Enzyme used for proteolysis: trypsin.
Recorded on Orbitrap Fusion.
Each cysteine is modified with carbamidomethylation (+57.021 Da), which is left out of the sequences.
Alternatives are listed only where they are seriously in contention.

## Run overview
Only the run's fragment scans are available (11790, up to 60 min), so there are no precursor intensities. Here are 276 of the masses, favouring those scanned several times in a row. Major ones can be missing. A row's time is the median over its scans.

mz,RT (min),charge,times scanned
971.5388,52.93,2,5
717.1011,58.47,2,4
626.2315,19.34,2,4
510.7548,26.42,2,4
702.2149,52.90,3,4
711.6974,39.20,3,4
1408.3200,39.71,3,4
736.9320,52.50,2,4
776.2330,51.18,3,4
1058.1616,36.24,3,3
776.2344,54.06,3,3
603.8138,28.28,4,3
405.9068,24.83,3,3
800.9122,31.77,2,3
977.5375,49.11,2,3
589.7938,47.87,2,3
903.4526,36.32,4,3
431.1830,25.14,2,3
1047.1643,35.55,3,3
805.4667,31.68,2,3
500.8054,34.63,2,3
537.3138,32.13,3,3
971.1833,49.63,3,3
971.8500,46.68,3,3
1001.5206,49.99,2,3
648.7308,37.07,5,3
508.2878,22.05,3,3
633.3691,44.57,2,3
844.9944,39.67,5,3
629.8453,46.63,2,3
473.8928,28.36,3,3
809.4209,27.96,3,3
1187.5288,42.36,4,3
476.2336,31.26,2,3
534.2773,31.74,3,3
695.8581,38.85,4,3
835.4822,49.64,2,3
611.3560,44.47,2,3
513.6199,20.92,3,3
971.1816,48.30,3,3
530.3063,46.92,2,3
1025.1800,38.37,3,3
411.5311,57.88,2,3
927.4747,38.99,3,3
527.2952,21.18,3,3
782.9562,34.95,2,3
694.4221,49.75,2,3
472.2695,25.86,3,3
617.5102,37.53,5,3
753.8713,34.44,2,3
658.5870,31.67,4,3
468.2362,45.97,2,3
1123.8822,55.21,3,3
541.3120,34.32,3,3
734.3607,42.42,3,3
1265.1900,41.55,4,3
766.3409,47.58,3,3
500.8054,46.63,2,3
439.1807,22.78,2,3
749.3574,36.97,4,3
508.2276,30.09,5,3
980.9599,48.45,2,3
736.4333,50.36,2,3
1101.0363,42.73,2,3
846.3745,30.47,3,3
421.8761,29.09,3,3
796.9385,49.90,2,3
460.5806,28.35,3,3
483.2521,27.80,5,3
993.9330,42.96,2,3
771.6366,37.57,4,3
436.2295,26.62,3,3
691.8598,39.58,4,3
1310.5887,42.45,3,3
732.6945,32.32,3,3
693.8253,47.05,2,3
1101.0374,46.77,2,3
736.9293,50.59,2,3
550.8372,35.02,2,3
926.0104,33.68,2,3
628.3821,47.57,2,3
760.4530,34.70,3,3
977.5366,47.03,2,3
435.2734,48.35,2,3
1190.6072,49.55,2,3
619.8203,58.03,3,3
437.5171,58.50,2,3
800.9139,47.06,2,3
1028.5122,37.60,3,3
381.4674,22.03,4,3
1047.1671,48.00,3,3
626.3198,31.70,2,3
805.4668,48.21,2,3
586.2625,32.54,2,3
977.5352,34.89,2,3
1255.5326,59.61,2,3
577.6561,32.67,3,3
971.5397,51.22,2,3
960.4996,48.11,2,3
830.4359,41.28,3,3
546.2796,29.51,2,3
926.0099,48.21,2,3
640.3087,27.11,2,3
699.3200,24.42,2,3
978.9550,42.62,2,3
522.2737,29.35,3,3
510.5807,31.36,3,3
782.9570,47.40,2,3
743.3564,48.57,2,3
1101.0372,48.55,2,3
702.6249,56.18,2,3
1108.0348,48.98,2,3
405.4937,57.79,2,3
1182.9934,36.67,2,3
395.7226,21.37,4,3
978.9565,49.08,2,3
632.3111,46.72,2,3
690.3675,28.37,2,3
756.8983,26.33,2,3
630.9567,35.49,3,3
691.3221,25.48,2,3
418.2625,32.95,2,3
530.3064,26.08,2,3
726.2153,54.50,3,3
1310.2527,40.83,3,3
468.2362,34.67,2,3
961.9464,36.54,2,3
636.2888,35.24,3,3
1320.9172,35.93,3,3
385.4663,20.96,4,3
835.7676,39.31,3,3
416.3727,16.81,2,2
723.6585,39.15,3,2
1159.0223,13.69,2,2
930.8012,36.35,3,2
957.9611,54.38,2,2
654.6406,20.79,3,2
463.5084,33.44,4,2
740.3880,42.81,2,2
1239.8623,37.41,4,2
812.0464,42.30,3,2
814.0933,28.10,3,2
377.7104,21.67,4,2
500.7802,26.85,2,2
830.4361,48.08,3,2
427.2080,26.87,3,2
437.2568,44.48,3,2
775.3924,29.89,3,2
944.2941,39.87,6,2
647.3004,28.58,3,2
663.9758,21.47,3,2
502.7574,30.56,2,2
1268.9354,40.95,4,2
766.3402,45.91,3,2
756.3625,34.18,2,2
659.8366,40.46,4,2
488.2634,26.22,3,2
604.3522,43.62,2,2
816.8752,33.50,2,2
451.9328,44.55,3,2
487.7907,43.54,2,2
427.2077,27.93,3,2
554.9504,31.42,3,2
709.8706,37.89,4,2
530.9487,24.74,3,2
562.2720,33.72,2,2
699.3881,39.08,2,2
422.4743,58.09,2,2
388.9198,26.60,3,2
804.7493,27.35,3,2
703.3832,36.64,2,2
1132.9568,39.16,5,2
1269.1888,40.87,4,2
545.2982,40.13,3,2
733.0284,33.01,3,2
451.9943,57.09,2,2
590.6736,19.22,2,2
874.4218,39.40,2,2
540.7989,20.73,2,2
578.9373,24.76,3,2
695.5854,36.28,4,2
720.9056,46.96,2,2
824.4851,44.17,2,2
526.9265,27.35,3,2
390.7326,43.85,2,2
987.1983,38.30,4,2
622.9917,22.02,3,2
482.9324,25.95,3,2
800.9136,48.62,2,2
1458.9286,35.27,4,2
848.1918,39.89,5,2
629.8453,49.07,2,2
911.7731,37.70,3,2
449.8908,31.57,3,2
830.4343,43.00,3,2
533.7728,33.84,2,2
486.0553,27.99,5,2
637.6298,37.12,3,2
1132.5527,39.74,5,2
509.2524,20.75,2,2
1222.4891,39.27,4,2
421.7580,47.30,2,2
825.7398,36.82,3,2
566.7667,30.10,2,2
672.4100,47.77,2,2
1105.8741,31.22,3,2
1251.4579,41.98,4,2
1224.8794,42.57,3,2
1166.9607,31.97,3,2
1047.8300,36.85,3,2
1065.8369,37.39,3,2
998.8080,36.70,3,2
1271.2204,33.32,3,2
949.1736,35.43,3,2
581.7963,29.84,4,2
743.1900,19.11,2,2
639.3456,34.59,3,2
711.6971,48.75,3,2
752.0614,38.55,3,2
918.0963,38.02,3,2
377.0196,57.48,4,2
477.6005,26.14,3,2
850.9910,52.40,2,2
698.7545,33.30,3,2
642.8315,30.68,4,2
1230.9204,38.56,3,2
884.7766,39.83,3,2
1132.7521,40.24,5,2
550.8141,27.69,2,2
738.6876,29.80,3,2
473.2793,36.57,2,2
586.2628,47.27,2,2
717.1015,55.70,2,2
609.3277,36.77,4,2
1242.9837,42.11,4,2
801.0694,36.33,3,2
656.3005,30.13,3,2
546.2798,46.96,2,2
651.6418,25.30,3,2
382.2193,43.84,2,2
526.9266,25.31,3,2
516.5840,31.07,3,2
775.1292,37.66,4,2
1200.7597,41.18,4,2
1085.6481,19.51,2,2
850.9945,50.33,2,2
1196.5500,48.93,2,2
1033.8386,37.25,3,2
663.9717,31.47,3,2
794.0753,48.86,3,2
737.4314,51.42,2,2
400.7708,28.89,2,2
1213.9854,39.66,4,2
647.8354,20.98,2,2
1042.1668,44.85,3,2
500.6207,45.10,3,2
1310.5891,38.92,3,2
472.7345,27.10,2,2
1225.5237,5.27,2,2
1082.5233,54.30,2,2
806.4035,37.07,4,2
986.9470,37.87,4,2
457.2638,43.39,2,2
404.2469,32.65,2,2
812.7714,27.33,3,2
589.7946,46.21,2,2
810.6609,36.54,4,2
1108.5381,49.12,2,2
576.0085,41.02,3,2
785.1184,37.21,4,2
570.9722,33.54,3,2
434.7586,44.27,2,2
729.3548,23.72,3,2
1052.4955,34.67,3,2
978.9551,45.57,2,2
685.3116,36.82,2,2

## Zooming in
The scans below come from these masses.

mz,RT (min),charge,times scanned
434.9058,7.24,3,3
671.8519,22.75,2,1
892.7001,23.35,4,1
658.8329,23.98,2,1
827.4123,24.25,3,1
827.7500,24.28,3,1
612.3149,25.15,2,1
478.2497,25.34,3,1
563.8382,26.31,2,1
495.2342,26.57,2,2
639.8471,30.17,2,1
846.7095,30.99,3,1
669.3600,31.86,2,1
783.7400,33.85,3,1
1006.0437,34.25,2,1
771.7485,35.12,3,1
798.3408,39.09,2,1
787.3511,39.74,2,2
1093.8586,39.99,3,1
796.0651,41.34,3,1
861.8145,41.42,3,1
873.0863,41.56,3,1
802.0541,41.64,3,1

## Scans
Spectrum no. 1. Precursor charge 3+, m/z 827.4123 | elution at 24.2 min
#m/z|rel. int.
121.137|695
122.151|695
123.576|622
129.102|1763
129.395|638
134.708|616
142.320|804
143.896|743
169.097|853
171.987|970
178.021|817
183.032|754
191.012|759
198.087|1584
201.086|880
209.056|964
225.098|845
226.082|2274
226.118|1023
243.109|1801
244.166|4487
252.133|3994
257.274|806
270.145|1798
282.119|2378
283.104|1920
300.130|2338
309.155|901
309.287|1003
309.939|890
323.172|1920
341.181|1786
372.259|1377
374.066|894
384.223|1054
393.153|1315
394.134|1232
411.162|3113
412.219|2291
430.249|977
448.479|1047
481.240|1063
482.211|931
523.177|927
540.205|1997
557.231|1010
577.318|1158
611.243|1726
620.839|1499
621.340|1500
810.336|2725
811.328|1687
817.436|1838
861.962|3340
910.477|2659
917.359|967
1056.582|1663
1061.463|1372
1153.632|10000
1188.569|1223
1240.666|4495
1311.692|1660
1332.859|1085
Peptide matches:
1. QNGQEAEAPATAASPTQQQQAKPK at M+1: 0.90
Identified fragments: 244.166 = y2; 372.259 = y3; 1056.582 = y9; 1153.632 = y10; 577.318 = y10++; 1240.666 = y11; 620.839 = y11++; 1311.692 = y12; 861.962 = y17++; 243.109 = b2; 300.130 = b3; 557.231 = b5; 129.102 = y1-H2O; 817.436 = y16-H2O++; 225.098 = b2-H2O; 226.082 = b2-NH3; 282.119 = b3-H2O; 283.104 = b3-NH3; 411.162 = b4-NH3; 540.205 = b5-NH3; 611.243 = b6-NH3; 810.336 = b8-H2O; 811.328 = b8-NH3; 169.097 = int(AP); 201.086 = int(EA); 252.133 = int(PAT-H2O); 270.145 = int(PAT); 341.181 = int(APAT); 412.219 = int(PATAA); 621.340 = y11++ iso1

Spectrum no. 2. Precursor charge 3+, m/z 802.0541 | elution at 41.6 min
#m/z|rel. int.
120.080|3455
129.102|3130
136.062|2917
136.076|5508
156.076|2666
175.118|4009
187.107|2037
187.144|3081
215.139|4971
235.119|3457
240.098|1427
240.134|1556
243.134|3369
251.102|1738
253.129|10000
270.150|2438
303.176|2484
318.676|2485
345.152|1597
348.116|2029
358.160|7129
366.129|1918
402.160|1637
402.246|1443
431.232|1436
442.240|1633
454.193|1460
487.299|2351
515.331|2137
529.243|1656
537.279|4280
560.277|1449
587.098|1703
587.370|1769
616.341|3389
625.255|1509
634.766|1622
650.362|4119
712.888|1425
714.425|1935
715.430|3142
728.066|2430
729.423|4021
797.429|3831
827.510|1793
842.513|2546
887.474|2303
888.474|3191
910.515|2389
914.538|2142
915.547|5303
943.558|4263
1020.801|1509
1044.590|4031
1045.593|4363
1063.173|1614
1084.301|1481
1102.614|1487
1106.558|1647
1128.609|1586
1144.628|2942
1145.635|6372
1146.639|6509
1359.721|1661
Peptide matches:
1. LTGPCGMTEDGNEVTLIEAIQR: 0.90
Identified fragments: 175.118 = y1; 303.176 = y2; 487.299 = y4; 616.341 = y5; 729.423 = y6; 842.513 = y7; 943.558 = y8; 215.139 = b2; 529.243 = b5; 187.144 = a2

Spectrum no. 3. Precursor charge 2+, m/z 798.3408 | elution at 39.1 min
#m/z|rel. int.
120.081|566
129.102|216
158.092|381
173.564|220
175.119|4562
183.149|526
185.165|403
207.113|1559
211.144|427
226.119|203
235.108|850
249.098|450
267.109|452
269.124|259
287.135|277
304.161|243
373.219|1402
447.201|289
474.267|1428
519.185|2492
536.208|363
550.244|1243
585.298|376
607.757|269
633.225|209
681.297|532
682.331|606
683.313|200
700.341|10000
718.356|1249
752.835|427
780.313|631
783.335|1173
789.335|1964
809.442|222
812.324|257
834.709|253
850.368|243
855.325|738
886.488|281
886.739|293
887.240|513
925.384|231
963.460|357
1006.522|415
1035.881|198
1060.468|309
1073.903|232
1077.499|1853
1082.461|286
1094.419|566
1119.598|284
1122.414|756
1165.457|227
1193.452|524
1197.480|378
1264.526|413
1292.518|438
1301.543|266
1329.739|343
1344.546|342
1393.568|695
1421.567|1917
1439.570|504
Peptide matches:
1. SFFDNISCEAVER and a sodium ion in place of a proton (+21.982 Da), position not fixed by the fragments: 0.90
Identified fragments: 175.119 = y1; 304.161 = y2; 474.267 = y4; 850.368 = y7; 963.460 = y8; 1077.499 = y9; 607.757 = y10++; 681.297 = y11++; 235.108 = b2; 519.185 = b4; 633.225 = b5; 1122.414 = b9; 1193.452 = b10; 1292.518 = b11; 1421.567 = b12; 158.092 = y1-NH3; 287.135 = y2-NH3; 585.298 = y5-H2O; 1060.468 = y9-NH3; 1197.480 = y10-NH3; 1344.546 = y11-NH3; 207.113 = a2; 1094.419 = a9; 1165.457 = a10; 1264.526 = a11; 1393.568 = a12; 789.335 = p-H2O++; 120.081 = Imm-F

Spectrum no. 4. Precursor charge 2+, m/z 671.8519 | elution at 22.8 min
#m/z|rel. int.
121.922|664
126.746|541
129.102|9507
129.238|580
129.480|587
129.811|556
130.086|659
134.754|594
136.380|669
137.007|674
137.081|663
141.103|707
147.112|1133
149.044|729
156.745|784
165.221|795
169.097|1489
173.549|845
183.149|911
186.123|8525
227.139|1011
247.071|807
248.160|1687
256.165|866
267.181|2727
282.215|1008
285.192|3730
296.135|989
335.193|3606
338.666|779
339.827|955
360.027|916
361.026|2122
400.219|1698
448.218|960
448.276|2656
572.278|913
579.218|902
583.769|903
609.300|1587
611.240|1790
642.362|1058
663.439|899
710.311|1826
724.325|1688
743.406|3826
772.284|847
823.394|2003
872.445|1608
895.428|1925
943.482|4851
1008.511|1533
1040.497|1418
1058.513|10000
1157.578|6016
Peptide matches:
1. GKVDAETGHISTK: 0.99
Identified fragments: 147.112 = y1; 248.160 = y2; 335.193 = y3; 448.276 = y4; 642.362 = y6; 743.406 = y7; 872.445 = y8; 943.482 = y9; 1058.513 = y10; 1157.578 = y11; 186.123 = b2; 285.192 = b3; 400.219 = b4; 895.428 = b9; 448.218 = b9++; 1008.511 = b10; 129.102 = y1-H2O; 130.086 = y1-NH3; 1040.497 = y10-H2O; 169.097 = b2-NH3; 267.181 = b3-H2O; 296.135 = int(TGH)

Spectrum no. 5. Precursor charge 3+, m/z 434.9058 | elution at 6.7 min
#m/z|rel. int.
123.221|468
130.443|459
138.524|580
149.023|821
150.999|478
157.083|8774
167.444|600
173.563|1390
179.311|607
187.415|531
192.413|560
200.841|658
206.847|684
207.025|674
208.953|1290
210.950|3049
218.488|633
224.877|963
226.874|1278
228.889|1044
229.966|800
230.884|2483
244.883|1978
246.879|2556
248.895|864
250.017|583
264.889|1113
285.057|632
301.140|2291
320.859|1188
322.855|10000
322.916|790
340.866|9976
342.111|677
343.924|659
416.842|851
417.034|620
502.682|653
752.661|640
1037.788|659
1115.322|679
Peptide matches: no confident match

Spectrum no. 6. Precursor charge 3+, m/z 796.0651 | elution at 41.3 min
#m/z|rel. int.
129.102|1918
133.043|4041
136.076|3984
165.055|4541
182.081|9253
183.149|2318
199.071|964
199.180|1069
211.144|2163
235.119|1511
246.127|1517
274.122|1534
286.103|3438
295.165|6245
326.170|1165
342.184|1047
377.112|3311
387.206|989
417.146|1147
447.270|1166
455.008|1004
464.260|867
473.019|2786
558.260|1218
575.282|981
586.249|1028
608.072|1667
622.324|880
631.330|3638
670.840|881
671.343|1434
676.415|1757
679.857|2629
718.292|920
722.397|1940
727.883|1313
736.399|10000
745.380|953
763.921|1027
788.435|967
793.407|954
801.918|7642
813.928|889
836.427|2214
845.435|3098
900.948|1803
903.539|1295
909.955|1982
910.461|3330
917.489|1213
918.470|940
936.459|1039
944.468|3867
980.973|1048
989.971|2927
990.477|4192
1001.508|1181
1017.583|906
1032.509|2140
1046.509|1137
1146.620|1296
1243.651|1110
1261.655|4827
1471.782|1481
Peptide matches:
1. KTPHLVNLNEDPLMSECLLY: 0.99
Identified fragments: 182.081 = y1; 295.165 = y2; 464.260 = b4; 676.415 = b6; 903.539 = b8; 1017.583 = b9; 1146.620 = b10; 1261.655 = b11; 631.330 = b11++; 679.857 = b12++; 1471.782 = b13; 736.399 = b13++; 801.918 = b14++; 845.435 = b15++; 909.955 = b16++; 989.971 = b17++; 1046.509 = b18++; 1243.651 = b11-H2O; 622.324 = b11-H2O++; 671.343 = b12-NH3++; 727.883 = b13-NH3++; 793.407 = b14-NH3++; 836.427 = b15-H2O++; 900.948 = b16-H2O++; 980.973 = b17-H2O++; 183.149 = int(PL-CO); 211.144 = int(PL); 235.119 = int(PH); 246.127 = int(CL-CO); 274.122 = int(CL); 326.170 = int(DPL); 342.184 = int(PLM); 377.112 = int(SEC); 387.206 = int(CLL); 447.270 = int(PHLV); 558.260 = int(PLMSE); 718.292 = int(PLMSEC); 133.043 = Imm-C(cam); 136.076 = Imm-Y; 910.461 = b16++ iso1; 990.477 = b17++ iso1

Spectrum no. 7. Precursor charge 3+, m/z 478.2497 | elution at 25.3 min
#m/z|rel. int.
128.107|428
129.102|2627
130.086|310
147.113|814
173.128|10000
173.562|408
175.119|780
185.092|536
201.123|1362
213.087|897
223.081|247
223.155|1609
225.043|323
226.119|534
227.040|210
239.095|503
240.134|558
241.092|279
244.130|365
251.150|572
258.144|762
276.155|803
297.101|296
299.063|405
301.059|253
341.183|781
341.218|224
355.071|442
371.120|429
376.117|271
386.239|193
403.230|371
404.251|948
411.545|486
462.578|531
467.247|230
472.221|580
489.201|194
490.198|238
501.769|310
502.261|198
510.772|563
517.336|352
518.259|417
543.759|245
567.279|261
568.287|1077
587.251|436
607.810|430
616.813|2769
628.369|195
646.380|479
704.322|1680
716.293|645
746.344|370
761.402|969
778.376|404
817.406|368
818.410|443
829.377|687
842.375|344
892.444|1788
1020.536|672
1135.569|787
Peptide matches:
1. TVPDKMDEIKEK: 0.99
Identified fragments: 147.113 = y1; 276.155 = y2; 404.251 = y3; 517.336 = y4; 646.380 = y5; 761.402 = y6; 892.444 = y7; 1020.536 = y8; 510.772 = y8++; 1135.569 = y9; 568.287 = y9++; 616.813 = y10++; 411.545 = y10+++; 201.123 = b2; 129.102 = y1-H2O; 130.086 = y1-NH3; 258.144 = y2-H2O; 386.239 = y3-H2O; 628.369 = y5-H2O; 501.769 = y8-H2O++; 502.261 = y8-NH3++; 607.810 = y10-H2O++; 173.128 = a2; 185.092 = int(PD-CO); 213.087 = int(PD); 244.130 = int(DK); 341.183 = int(PDK); 376.117 = int(MDE); 472.221 = int(PDKM); 489.201 = int(MDEI); 490.198 = int(DKMD); 587.251 = int(PDKMD); 716.293 = int(PDKMDE)

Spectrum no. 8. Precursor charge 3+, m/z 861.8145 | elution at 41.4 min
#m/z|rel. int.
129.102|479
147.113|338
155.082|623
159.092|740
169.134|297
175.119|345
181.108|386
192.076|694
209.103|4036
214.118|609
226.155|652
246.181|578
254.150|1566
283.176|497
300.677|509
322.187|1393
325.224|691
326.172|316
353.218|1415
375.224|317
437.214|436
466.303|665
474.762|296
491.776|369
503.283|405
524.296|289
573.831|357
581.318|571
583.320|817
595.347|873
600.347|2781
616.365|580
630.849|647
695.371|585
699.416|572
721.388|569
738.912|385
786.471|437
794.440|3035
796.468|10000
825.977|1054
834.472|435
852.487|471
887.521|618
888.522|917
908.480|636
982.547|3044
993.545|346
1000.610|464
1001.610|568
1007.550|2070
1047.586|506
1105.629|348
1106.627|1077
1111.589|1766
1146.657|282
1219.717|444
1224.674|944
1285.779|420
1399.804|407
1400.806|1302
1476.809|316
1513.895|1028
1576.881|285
Peptide matches:
1. VNPGKSPEVVPGVVLEWPVPTVQR: 0.99
Identified fragments: 175.119 = y1; 600.347 = y5; 300.677 = y5++; 699.416 = y6; 796.468 = y7; 982.547 = y8; 491.776 = y8++; 1111.589 = y9; 1224.674 = y10; 1576.881 = y14; 214.118 = b2; 583.320 = b6; 908.480 = b9; 1007.550 = b10; 581.318 = b12++; 630.849 = b13++; 283.176 = a3; 155.082 = int(PG); 254.150 = int(VPG); 326.172 = int(PEV); 353.218 = int(VVPG); 466.303 = int(PGVVL); 595.347 = int(PGVVLE); 159.092 = Imm-W

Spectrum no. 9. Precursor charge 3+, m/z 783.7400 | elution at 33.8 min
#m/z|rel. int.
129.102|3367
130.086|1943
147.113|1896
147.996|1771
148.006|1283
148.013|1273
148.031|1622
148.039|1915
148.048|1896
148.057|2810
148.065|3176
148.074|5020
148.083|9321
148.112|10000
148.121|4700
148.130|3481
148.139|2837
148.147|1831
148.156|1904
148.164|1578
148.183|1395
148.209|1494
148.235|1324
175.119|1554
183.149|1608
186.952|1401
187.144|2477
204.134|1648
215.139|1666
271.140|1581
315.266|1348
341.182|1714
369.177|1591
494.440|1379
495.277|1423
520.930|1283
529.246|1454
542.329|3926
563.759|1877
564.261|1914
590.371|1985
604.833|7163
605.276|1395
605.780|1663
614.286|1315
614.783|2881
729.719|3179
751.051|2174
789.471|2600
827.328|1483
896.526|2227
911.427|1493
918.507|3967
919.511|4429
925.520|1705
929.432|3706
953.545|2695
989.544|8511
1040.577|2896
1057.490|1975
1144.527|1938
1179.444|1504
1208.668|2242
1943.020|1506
Peptide matches:
1. ESAVRQEEAGSTLAEAQAMLKK at M+2: 0.90
Identified fragments: 147.113 = y1; 590.371 = y5; 789.471 = y7; 918.507 = y8; 989.544 = y9; 495.277 = y9++; 929.432 = b8; 1057.490 = b10; 529.246 = b10++; 1144.527 = b11; 129.102 = y1-H2O; 130.086 = y1-NH3; 369.177 = b4-H2O; 911.427 = b8-H2O; 563.759 = b11-H2O++; 614.286 = b12-H2O++; 271.140 = int(AQA); 564.261 = b11-H2O++ iso1; 614.783 = b12-H2O++ iso1; 919.511 = y8 iso1

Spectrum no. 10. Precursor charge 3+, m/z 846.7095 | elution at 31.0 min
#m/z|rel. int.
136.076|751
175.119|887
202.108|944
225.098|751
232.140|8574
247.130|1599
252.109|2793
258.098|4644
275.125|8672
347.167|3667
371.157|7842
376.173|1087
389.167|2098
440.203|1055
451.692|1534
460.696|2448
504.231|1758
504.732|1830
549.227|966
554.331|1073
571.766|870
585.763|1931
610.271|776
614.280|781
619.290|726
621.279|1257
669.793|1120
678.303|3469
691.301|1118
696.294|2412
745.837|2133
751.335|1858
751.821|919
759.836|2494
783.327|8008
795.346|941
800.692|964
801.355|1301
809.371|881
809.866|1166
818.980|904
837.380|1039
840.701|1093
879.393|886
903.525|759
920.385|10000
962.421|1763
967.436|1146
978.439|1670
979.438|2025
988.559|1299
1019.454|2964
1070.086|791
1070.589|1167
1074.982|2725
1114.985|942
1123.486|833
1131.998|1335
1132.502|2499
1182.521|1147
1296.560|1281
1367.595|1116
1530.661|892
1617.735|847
Peptide matches: unassigned
Some peaks fit a peptide that may have been co-isolated: HHNPQHQQYANYVHSFSDDGR, charge 3, m/z 846.37; its peaks: 175.119 = y1; 232.140 = y2; 275.125 = b2; 347.167 = y3; 389.167 = b3; 549.227 = y5; 614.280 = b5; 696.294 = y6; 751.335 = b6; 783.327 = y7; 879.393 = b7; 920.385 = y8; 1019.454 = y9; 1182.521 = y10; 1296.560 = y11; 1367.595 = y12; 1530.661 = y13; 1617.735 = b13

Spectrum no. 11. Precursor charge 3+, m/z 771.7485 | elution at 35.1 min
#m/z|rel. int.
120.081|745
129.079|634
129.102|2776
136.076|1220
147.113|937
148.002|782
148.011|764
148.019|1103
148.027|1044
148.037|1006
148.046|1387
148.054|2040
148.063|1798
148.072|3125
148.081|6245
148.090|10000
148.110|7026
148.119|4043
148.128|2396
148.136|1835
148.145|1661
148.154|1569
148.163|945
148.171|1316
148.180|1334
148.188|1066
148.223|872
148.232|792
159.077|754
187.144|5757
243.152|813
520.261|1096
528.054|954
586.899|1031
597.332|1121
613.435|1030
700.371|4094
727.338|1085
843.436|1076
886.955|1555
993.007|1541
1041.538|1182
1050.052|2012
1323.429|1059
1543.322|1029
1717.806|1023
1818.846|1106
Peptide matches: unassigned

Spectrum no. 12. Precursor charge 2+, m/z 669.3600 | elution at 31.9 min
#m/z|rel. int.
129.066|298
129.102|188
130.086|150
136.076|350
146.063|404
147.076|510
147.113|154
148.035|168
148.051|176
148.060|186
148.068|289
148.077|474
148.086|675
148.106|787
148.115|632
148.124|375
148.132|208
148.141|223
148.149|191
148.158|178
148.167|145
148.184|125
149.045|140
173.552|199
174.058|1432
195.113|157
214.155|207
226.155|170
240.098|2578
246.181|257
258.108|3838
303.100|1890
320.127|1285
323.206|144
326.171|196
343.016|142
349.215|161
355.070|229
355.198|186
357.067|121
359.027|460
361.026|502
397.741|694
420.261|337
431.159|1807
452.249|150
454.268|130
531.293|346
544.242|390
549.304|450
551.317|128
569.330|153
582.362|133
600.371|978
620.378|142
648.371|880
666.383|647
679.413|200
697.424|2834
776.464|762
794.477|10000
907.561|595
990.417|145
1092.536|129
Peptide matches:
1. [+42.0106]-MEQIPPPKEVK: 0.99
Identified fragments: 147.113 = y1; 246.181 = y2; 600.371 = y5; 697.424 = y6; 349.215 = y6++; 794.477 = y7; 397.741 = y7++; 907.561 = y8; 174.058 = b1; 303.100 = b2; 431.159 = b3; 544.242 = b4; 1092.536 = b9; 129.102 = y1-H2O; 130.086 = y1-NH3; 582.362 = y5-H2O; 679.413 = y6-H2O; 776.464 = y7-H2O; 146.063 = a1; 195.113 = int(PP); 226.155 = int(PK); 240.098 = int(EQ-H2O); 258.108 = int(EQ); 323.206 = int(PPK); 355.198 = int(PKE); 420.261 = int(PPPK); 452.249 = int(PPKE); 454.268 = int(PKEV); 549.304 = int(PPPKE); 551.317 = int(PPKEV); 648.371 = int(PPPKEV)

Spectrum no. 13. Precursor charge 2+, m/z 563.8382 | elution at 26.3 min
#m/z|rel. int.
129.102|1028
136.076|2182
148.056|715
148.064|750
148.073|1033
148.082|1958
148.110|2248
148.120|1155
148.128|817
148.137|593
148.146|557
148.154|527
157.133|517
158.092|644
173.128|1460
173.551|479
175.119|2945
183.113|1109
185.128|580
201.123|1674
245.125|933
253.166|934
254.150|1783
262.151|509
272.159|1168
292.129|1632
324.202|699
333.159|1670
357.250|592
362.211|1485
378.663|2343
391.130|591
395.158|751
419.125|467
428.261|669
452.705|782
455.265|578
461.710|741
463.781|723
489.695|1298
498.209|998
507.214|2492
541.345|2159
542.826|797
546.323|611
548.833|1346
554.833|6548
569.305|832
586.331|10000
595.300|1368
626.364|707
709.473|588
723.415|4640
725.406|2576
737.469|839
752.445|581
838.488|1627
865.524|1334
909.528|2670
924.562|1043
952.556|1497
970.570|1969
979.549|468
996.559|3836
Peptide matches:
1. LSALRPVQSR: 0.99
Identified fragments: 175.119 = y1; 262.151 = y2; 586.331 = y5; 428.261 = y7++; 463.781 = y8++; 201.123 = b2; 272.159 = b3; 541.345 = b5; 737.469 = b7; 865.524 = b8; 952.556 = b9; 158.092 = y1-NH3; 245.125 = y2-NH3; 569.305 = y5-NH3; 725.406 = y6-NH3; 838.488 = y7-NH3; 909.528 = y8-NH3; 455.265 = y8-NH3++; 996.559 = y9-NH3; 183.113 = b2-H2O; 254.150 = b3-H2O; 173.128 = a2; 709.473 = a7; 924.562 = a9; 554.833 = p-H2O++; 157.133 = int(AL-CO); 185.128 = int(AL)

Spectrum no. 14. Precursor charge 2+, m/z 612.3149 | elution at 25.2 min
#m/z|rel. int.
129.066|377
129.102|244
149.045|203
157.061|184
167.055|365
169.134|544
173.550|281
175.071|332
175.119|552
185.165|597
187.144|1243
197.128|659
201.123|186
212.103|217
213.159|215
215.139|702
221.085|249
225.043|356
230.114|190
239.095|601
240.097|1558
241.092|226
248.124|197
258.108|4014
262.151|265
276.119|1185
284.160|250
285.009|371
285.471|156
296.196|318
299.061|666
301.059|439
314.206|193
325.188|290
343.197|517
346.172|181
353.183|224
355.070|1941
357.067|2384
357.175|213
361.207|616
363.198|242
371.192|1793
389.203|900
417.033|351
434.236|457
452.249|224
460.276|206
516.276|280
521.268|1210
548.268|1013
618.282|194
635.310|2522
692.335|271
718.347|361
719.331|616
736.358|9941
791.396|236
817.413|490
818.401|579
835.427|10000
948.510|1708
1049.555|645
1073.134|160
Peptide matches:
1. SSTIVTNSATSR: 0.99
Identified fragments: 175.119 = y1; 262.151 = y2; 363.198 = y3; 434.236 = y4; 521.268 = y5; 635.310 = y6; 736.358 = y7; 835.427 = y8; 948.510 = y9; 1049.555 = y10; 175.071 = b2; 276.119 = b3; 389.203 = b4; 346.172 = y3-NH3; 618.282 = y6-NH3; 718.347 = y7-H2O; 719.331 = y7-NH3; 817.413 = y8-H2O; 818.401 = y8-NH3; 516.276 = y10-H2O++; 157.061 = b2-H2O; 258.108 = b3-H2O; 371.192 = b4-H2O; 248.124 = a3; 361.207 = a4; 185.165 = int(IV-CO); 187.144 = int(TI-CO); 197.128 = int(TI-H2O); 201.123 = int(VT); 213.159 = int(IV); 215.139 = int(TI); 296.196 = int(TIV-H2O); 314.206 = int(TIV)

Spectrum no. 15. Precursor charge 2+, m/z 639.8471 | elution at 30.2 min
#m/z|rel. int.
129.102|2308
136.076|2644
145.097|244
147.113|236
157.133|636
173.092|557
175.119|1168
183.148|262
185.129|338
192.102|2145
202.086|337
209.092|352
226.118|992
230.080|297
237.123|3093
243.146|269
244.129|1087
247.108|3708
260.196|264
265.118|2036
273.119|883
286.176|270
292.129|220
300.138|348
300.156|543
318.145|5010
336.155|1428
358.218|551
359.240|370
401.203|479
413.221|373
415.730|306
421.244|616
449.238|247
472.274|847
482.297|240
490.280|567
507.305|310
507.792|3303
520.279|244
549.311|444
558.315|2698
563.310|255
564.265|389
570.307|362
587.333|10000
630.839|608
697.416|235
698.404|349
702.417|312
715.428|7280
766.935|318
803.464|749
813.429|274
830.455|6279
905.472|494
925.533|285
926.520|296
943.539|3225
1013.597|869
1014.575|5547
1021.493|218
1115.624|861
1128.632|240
Peptide matches:
1. YTALDKPMAIR: 0.99
Identified fragments: 175.119 = y1; 359.240 = y3; 490.280 = y4; 587.333 = y5; 715.428 = y6; 358.218 = y6++; 830.455 = y7; 415.730 = y7++; 943.539 = y8; 472.274 = y8++; 1014.575 = y9; 507.792 = y9++; 1115.624 = y10; 558.315 = y10++; 265.118 = b2; 336.155 = b3; 449.238 = b4; 564.265 = b5; 570.307 = y5-NH3; 698.404 = y6-NH3; 813.429 = y7-NH3; 925.533 = y8-H2O; 926.520 = y8-NH3; 549.311 = y10-H2O++; 247.108 = b2-H2O; 318.145 = b3-H2O; 237.123 = a2; 421.244 = a4; 630.839 = p-H2O++; 145.097 = int(TA-CO); 157.133 = int(AL-CO); 173.092 = int(TA); 185.129 = int(AL); 244.129 = int(DK); 286.176 = int(TAL); 300.138 = int(PMA); 300.156 = int(ALD); 401.203 = int(TALD); 413.221 = int(PMAI); 136.076 = Imm-Y

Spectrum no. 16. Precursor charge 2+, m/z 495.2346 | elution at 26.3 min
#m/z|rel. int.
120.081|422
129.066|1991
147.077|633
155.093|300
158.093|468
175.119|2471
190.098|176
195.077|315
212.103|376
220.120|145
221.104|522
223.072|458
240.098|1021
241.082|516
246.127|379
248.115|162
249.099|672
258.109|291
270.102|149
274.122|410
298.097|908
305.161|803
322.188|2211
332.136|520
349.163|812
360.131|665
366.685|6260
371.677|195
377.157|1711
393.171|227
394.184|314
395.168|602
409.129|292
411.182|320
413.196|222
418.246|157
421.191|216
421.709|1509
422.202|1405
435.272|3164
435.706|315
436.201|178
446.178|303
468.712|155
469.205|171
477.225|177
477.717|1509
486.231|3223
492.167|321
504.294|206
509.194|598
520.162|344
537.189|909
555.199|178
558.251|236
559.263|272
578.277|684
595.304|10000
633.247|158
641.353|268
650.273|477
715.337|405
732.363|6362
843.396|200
Peptide matches:
1. EQHCLFR: 0.99
Identified fragments: 175.119 = y1; 322.188 = y2; 435.272 = y3; 595.304 = y4; 732.363 = y5; 366.685 = y5++; 258.109 = b2; 395.168 = b3; 555.199 = b4; 158.093 = y1-NH3; 305.161 = y2-NH3; 418.246 = y3-NH3; 578.277 = y4-NH3; 715.337 = y5-NH3; 843.396 = y6-NH3; 422.202 = y6-NH3++; 240.098 = b2-H2O; 241.082 = b2-NH3; 377.157 = b3-H2O; 537.189 = b4-H2O; 650.273 = b5-H2O; 486.231 = p-H2O++; 246.127 = int(CL-CO); 270.102 = int(HC-CO); 274.122 = int(CL); 298.097 = int(HC); 411.182 = int(HCL); 421.191 = int(CLF); 558.251 = int(HCLF); 120.081 = Imm-F

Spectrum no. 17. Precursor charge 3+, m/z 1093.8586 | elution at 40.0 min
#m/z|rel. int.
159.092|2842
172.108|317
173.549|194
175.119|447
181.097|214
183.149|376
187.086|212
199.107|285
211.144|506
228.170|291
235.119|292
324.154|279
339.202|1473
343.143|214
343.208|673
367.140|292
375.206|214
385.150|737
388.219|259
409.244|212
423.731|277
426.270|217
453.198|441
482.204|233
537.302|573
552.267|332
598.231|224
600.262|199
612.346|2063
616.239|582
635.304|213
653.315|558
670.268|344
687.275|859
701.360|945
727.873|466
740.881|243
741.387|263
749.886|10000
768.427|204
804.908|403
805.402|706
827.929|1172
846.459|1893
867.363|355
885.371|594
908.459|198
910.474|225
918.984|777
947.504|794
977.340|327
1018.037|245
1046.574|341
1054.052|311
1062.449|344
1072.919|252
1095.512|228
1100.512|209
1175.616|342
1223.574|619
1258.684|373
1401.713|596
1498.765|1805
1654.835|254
Peptide matches:
1. RESWPGMGSGEAPTPLQPPEEVTPHPATPAR: 0.90
Identified fragments: 175.119 = y1; 343.208 = y3; 172.108 = y3++; 612.346 = y6; 375.206 = y7++; 846.459 = y8; 423.731 = y8++; 947.504 = y9; 1046.574 = y10; 1175.616 = y11; 1401.713 = y13; 701.360 = y13++; 1498.765 = y14; 749.886 = y14++; 918.984 = y17++; 1018.037 = y19++; 740.881 = y14-H2O++; 804.908 = y15-H2O++; 805.402 = y15-NH3++; 910.474 = y17-NH3++; 181.097 = int(PT-H2O); 183.149 = int(PL-CO); 199.107 = int(PT); 211.144 = int(PL); 235.119 = int(PH); 324.154 = int(PPE); 339.202 = int(PLQ); 343.143 = int(PGMG); 409.244 = int(PTPL); 453.198 = int(PPEE); 537.302 = int(PTPLQ); 552.267 = int(PPEEV); 653.315 = int(PPEEVT); 159.092 = Imm-W; 741.387 = y14-H2O++ iso1

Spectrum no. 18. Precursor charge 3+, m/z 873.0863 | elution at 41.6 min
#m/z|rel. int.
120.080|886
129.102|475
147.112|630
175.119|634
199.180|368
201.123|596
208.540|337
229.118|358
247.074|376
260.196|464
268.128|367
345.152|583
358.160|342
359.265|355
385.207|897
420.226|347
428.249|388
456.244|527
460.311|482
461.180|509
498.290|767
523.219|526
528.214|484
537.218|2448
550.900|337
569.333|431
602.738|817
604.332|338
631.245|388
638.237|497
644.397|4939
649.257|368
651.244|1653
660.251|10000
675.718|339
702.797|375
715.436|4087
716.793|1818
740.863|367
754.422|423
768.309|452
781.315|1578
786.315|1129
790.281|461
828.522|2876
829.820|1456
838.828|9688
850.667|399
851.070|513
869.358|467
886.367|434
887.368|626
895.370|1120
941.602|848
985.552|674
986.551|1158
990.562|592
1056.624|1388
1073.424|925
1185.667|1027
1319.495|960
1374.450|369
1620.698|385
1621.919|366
Peptide matches:
1. [-17.0265]-QPDHSTHTGEMDLEDLIAPSTVIK: 0.99
Identified fragments: 147.112 = y1; 260.196 = y2; 359.265 = y3; 460.311 = y4; 644.397 = y6; 715.436 = y7; 828.522 = y8; 941.602 = y9; 1056.624 = y10; 1185.667 = y11; 461.180 = b4; 649.257 = b6; 786.315 = b7; 887.368 = b8; 1073.424 = b10; 537.218 = b10++; 602.738 = b11++; 1319.495 = b12; 660.251 = b12++; 716.793 = b13++; 781.315 = b14++; 838.828 = b15++; 895.370 = b16++; 129.102 = y1-H2O; 631.245 = b6-H2O; 768.309 = b7-H2O; 869.358 = b8-H2O; 528.214 = b10-H2O++; 651.244 = b12-H2O++; 829.820 = b15-H2O++; 886.367 = b16-H2O++; 201.123 = int(TV); 229.118 = int(DL); 247.074 = int(MD); 358.160 = int(DLE); 385.207 = int(PSTV); 498.290 = int(PSTVI)

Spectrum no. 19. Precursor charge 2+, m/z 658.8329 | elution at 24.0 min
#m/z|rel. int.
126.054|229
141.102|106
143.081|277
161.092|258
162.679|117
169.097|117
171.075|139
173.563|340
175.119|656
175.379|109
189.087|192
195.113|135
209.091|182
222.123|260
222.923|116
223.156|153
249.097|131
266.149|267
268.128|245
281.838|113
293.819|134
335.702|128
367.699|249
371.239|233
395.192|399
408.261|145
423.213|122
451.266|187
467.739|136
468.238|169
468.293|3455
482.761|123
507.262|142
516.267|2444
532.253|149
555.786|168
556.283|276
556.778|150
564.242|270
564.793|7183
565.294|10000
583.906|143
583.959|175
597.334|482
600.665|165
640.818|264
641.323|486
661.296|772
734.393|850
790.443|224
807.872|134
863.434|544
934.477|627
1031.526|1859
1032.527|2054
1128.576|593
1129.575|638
Peptide matches:
1. STPPAEHEPPVR: 0.99
Identified fragments: 175.119 = y1; 371.239 = y3; 468.293 = y4; 597.334 = y5; 734.393 = y6; 367.699 = y6++; 863.434 = y7; 934.477 = y8; 467.739 = y8++; 1031.526 = y9; 516.267 = y9++; 1128.576 = y10; 564.793 = y10++; 189.087 = b2; 451.266 = y4-NH3; 423.213 = y7-H2O++; 507.262 = y9-H2O++; 555.786 = y10-H2O++; 556.283 = y10-NH3++; 171.075 = b2-H2O; 268.128 = b3-H2O; 161.092 = a2; 141.102 = int(PA-CO); 169.097 = int(PA); 195.113 = int(PP); 266.149 = int(PPA); 395.192 = int(PPAE); 532.253 = int(PPAEH); 564.242 = int(PAEHE); 661.296 = int(PPAEHE); 565.294 = y10++ iso1; 1032.527 = y9 iso1; 1129.575 = y10 iso1

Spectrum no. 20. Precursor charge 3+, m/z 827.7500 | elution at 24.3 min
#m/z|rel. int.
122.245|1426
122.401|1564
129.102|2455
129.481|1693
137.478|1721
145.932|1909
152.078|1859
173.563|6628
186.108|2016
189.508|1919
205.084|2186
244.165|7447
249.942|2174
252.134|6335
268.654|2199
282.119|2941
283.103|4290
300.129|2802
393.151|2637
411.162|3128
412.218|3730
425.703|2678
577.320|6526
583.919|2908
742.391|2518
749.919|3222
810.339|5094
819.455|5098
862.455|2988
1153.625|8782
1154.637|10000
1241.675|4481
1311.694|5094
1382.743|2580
Peptide matches:
1. QNGQEAEAPATAASPTQQQQAKPK at M+2: 0.90
Identified fragments: 244.165 = y2; 1153.625 = y10; 577.320 = y10++; 1311.694 = y12; 1382.743 = y13; 742.391 = y14++; 300.129 = b3; 129.102 = y1-H2O; 282.119 = b3-H2O; 283.103 = b3-NH3; 411.162 = b4-NH3; 810.339 = b8-H2O; 412.218 = int(PATAA); 1154.637 = y10 iso1

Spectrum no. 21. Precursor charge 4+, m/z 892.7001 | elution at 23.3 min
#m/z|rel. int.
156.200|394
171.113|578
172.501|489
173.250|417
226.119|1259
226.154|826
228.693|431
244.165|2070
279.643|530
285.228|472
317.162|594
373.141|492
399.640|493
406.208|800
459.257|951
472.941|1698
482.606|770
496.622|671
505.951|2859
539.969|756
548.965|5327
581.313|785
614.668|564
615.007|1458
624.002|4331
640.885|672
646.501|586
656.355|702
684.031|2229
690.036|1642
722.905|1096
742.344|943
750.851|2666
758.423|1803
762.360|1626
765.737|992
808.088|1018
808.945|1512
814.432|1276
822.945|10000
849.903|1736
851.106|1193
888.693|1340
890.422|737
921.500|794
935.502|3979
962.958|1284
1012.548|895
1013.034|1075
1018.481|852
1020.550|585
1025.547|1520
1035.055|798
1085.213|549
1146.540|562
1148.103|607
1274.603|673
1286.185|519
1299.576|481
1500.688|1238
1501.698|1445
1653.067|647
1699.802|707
Peptide matches:
1. RAPPRPHKAPAQHAEPQPTPEQQQQSSESQPK: 0.90
Identified fragments: 244.165 = y2; 459.257 = y4; 762.360 = y7; 890.422 = y8; 1018.481 = y9; 1146.540 = y10; 1274.603 = y11; 1500.688 = y13; 750.851 = y13++; 849.903 = y15++; 722.905 = b13++; 758.423 = b14++; 505.951 = b14+++; 822.945 = b15++; 548.965 = b15+++; 581.313 = b16+++; 935.502 = b17++; 624.002 = b17+++; 656.355 = b18+++; 690.036 = b19+++; 808.088 = b22+++; 226.154 = y2-H2O; 742.344 = y13-NH3++; 814.432 = b15-NH3++; 1025.547 = b19-H2O++; 226.119 = int(PQ); 1501.698 = y13 iso1

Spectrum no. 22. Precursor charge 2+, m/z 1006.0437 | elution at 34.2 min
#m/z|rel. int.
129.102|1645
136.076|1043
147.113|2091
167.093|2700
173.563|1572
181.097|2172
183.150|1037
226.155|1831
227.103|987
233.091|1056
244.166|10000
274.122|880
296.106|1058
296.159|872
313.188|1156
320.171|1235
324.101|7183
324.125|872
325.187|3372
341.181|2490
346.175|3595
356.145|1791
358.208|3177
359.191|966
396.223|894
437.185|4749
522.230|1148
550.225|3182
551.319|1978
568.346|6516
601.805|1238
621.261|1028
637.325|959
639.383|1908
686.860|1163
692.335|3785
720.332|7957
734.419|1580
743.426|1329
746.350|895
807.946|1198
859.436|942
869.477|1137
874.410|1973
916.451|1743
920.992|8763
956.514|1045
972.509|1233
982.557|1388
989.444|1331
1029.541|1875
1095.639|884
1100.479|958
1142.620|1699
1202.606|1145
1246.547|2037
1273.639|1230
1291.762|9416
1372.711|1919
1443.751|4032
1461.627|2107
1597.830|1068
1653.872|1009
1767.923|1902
Peptide matches: unknown

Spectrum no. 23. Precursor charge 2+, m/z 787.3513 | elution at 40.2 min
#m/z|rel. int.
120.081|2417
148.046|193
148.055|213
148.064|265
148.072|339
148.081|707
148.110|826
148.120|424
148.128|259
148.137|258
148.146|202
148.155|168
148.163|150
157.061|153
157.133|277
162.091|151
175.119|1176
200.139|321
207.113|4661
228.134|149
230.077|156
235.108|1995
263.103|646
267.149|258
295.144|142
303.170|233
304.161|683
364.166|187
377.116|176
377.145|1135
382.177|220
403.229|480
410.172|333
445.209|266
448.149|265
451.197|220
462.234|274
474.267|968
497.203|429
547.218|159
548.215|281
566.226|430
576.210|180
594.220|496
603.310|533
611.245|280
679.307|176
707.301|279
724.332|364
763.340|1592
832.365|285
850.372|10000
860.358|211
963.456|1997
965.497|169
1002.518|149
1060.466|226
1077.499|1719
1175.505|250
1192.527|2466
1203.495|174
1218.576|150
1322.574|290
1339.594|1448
Relative to scan 3, the neutral mass is about 21.98 Da lighter. The peaks in common include scan 3's b2, y1, y2, y4, y7, y8 and y9. Shifted by that mass: scan 3's b4 to 497.203, b5 to 611.245.
Peptide matches:
1. SFFDNISCEAVER: 0.99
Identified fragments: 175.119 = y1; 304.161 = y2; 403.229 = y3; 474.267 = y4; 603.310 = y5; 763.340 = y6; 850.372 = y7; 963.456 = y8; 1077.499 = y9; 1192.527 = y10; 1339.594 = y11; 235.108 = b2; 382.177 = b3; 497.203 = b4; 611.245 = b5; 724.332 = b6; 832.365 = y7-H2O; 1060.466 = y9-NH3; 1175.505 = y10-NH3; 1322.574 = y11-NH3; 364.166 = b3-H2O; 594.220 = b5-NH3; 707.301 = b6-NH3; 207.113 = a2; 200.139 = int(NI-CO); 228.134 = int(NI); 230.077 = int(DN); 263.103 = int(FD); 267.149 = int(FF-CO); 295.144 = int(FF); 377.145 = int(FDN); 410.172 = int(FFD); 448.149 = int(SCEA); 120.081 = Imm-F

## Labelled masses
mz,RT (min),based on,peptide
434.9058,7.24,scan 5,unknown
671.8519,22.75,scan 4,GKVDAETGHISTK
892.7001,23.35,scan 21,RAPPRPHKAPAQHAEPQPTPEQQQQSSESQPK
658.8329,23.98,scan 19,STPPAEHEPPVR
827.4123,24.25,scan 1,QNGQEAEAPATAASPTQQQQAKPK at M+1
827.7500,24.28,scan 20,QNGQEAEAPATAASPTQQQQAKPK at M+2
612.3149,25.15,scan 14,SSTIVTNSATSR
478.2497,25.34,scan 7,TVPDKMDEIKEK
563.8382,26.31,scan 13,LSALRPVQSR
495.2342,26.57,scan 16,EQHCLFR
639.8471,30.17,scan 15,YTALDKPMAIR
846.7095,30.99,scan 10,unknown
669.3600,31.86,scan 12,[+42.0106]-MEQIPPPKEVK
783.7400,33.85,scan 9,ESAVRQEEAGSTLAEAQAMLKK at M+2
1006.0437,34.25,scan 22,unknown
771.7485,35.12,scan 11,unknown
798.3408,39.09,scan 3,"SFFDNISCEAVER, carrying a sodium ion in place of a proton (+21.982 Da) at an undetermined site"
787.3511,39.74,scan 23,SFFDNISCEAVER
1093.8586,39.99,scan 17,RESWPGMGSGEAPTPLQPPEEVTPHPATPAR
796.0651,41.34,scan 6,KTPHLVNLNEDPLMSECLLY
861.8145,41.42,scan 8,VNPGKSPEVVPGVVLEWPVPTVQR
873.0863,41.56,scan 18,[-17.0265]-QPDHSTHTGEMDLEDLIAPSTVIK
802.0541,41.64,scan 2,LTGPCGMTEDGNEVTLIEAIQR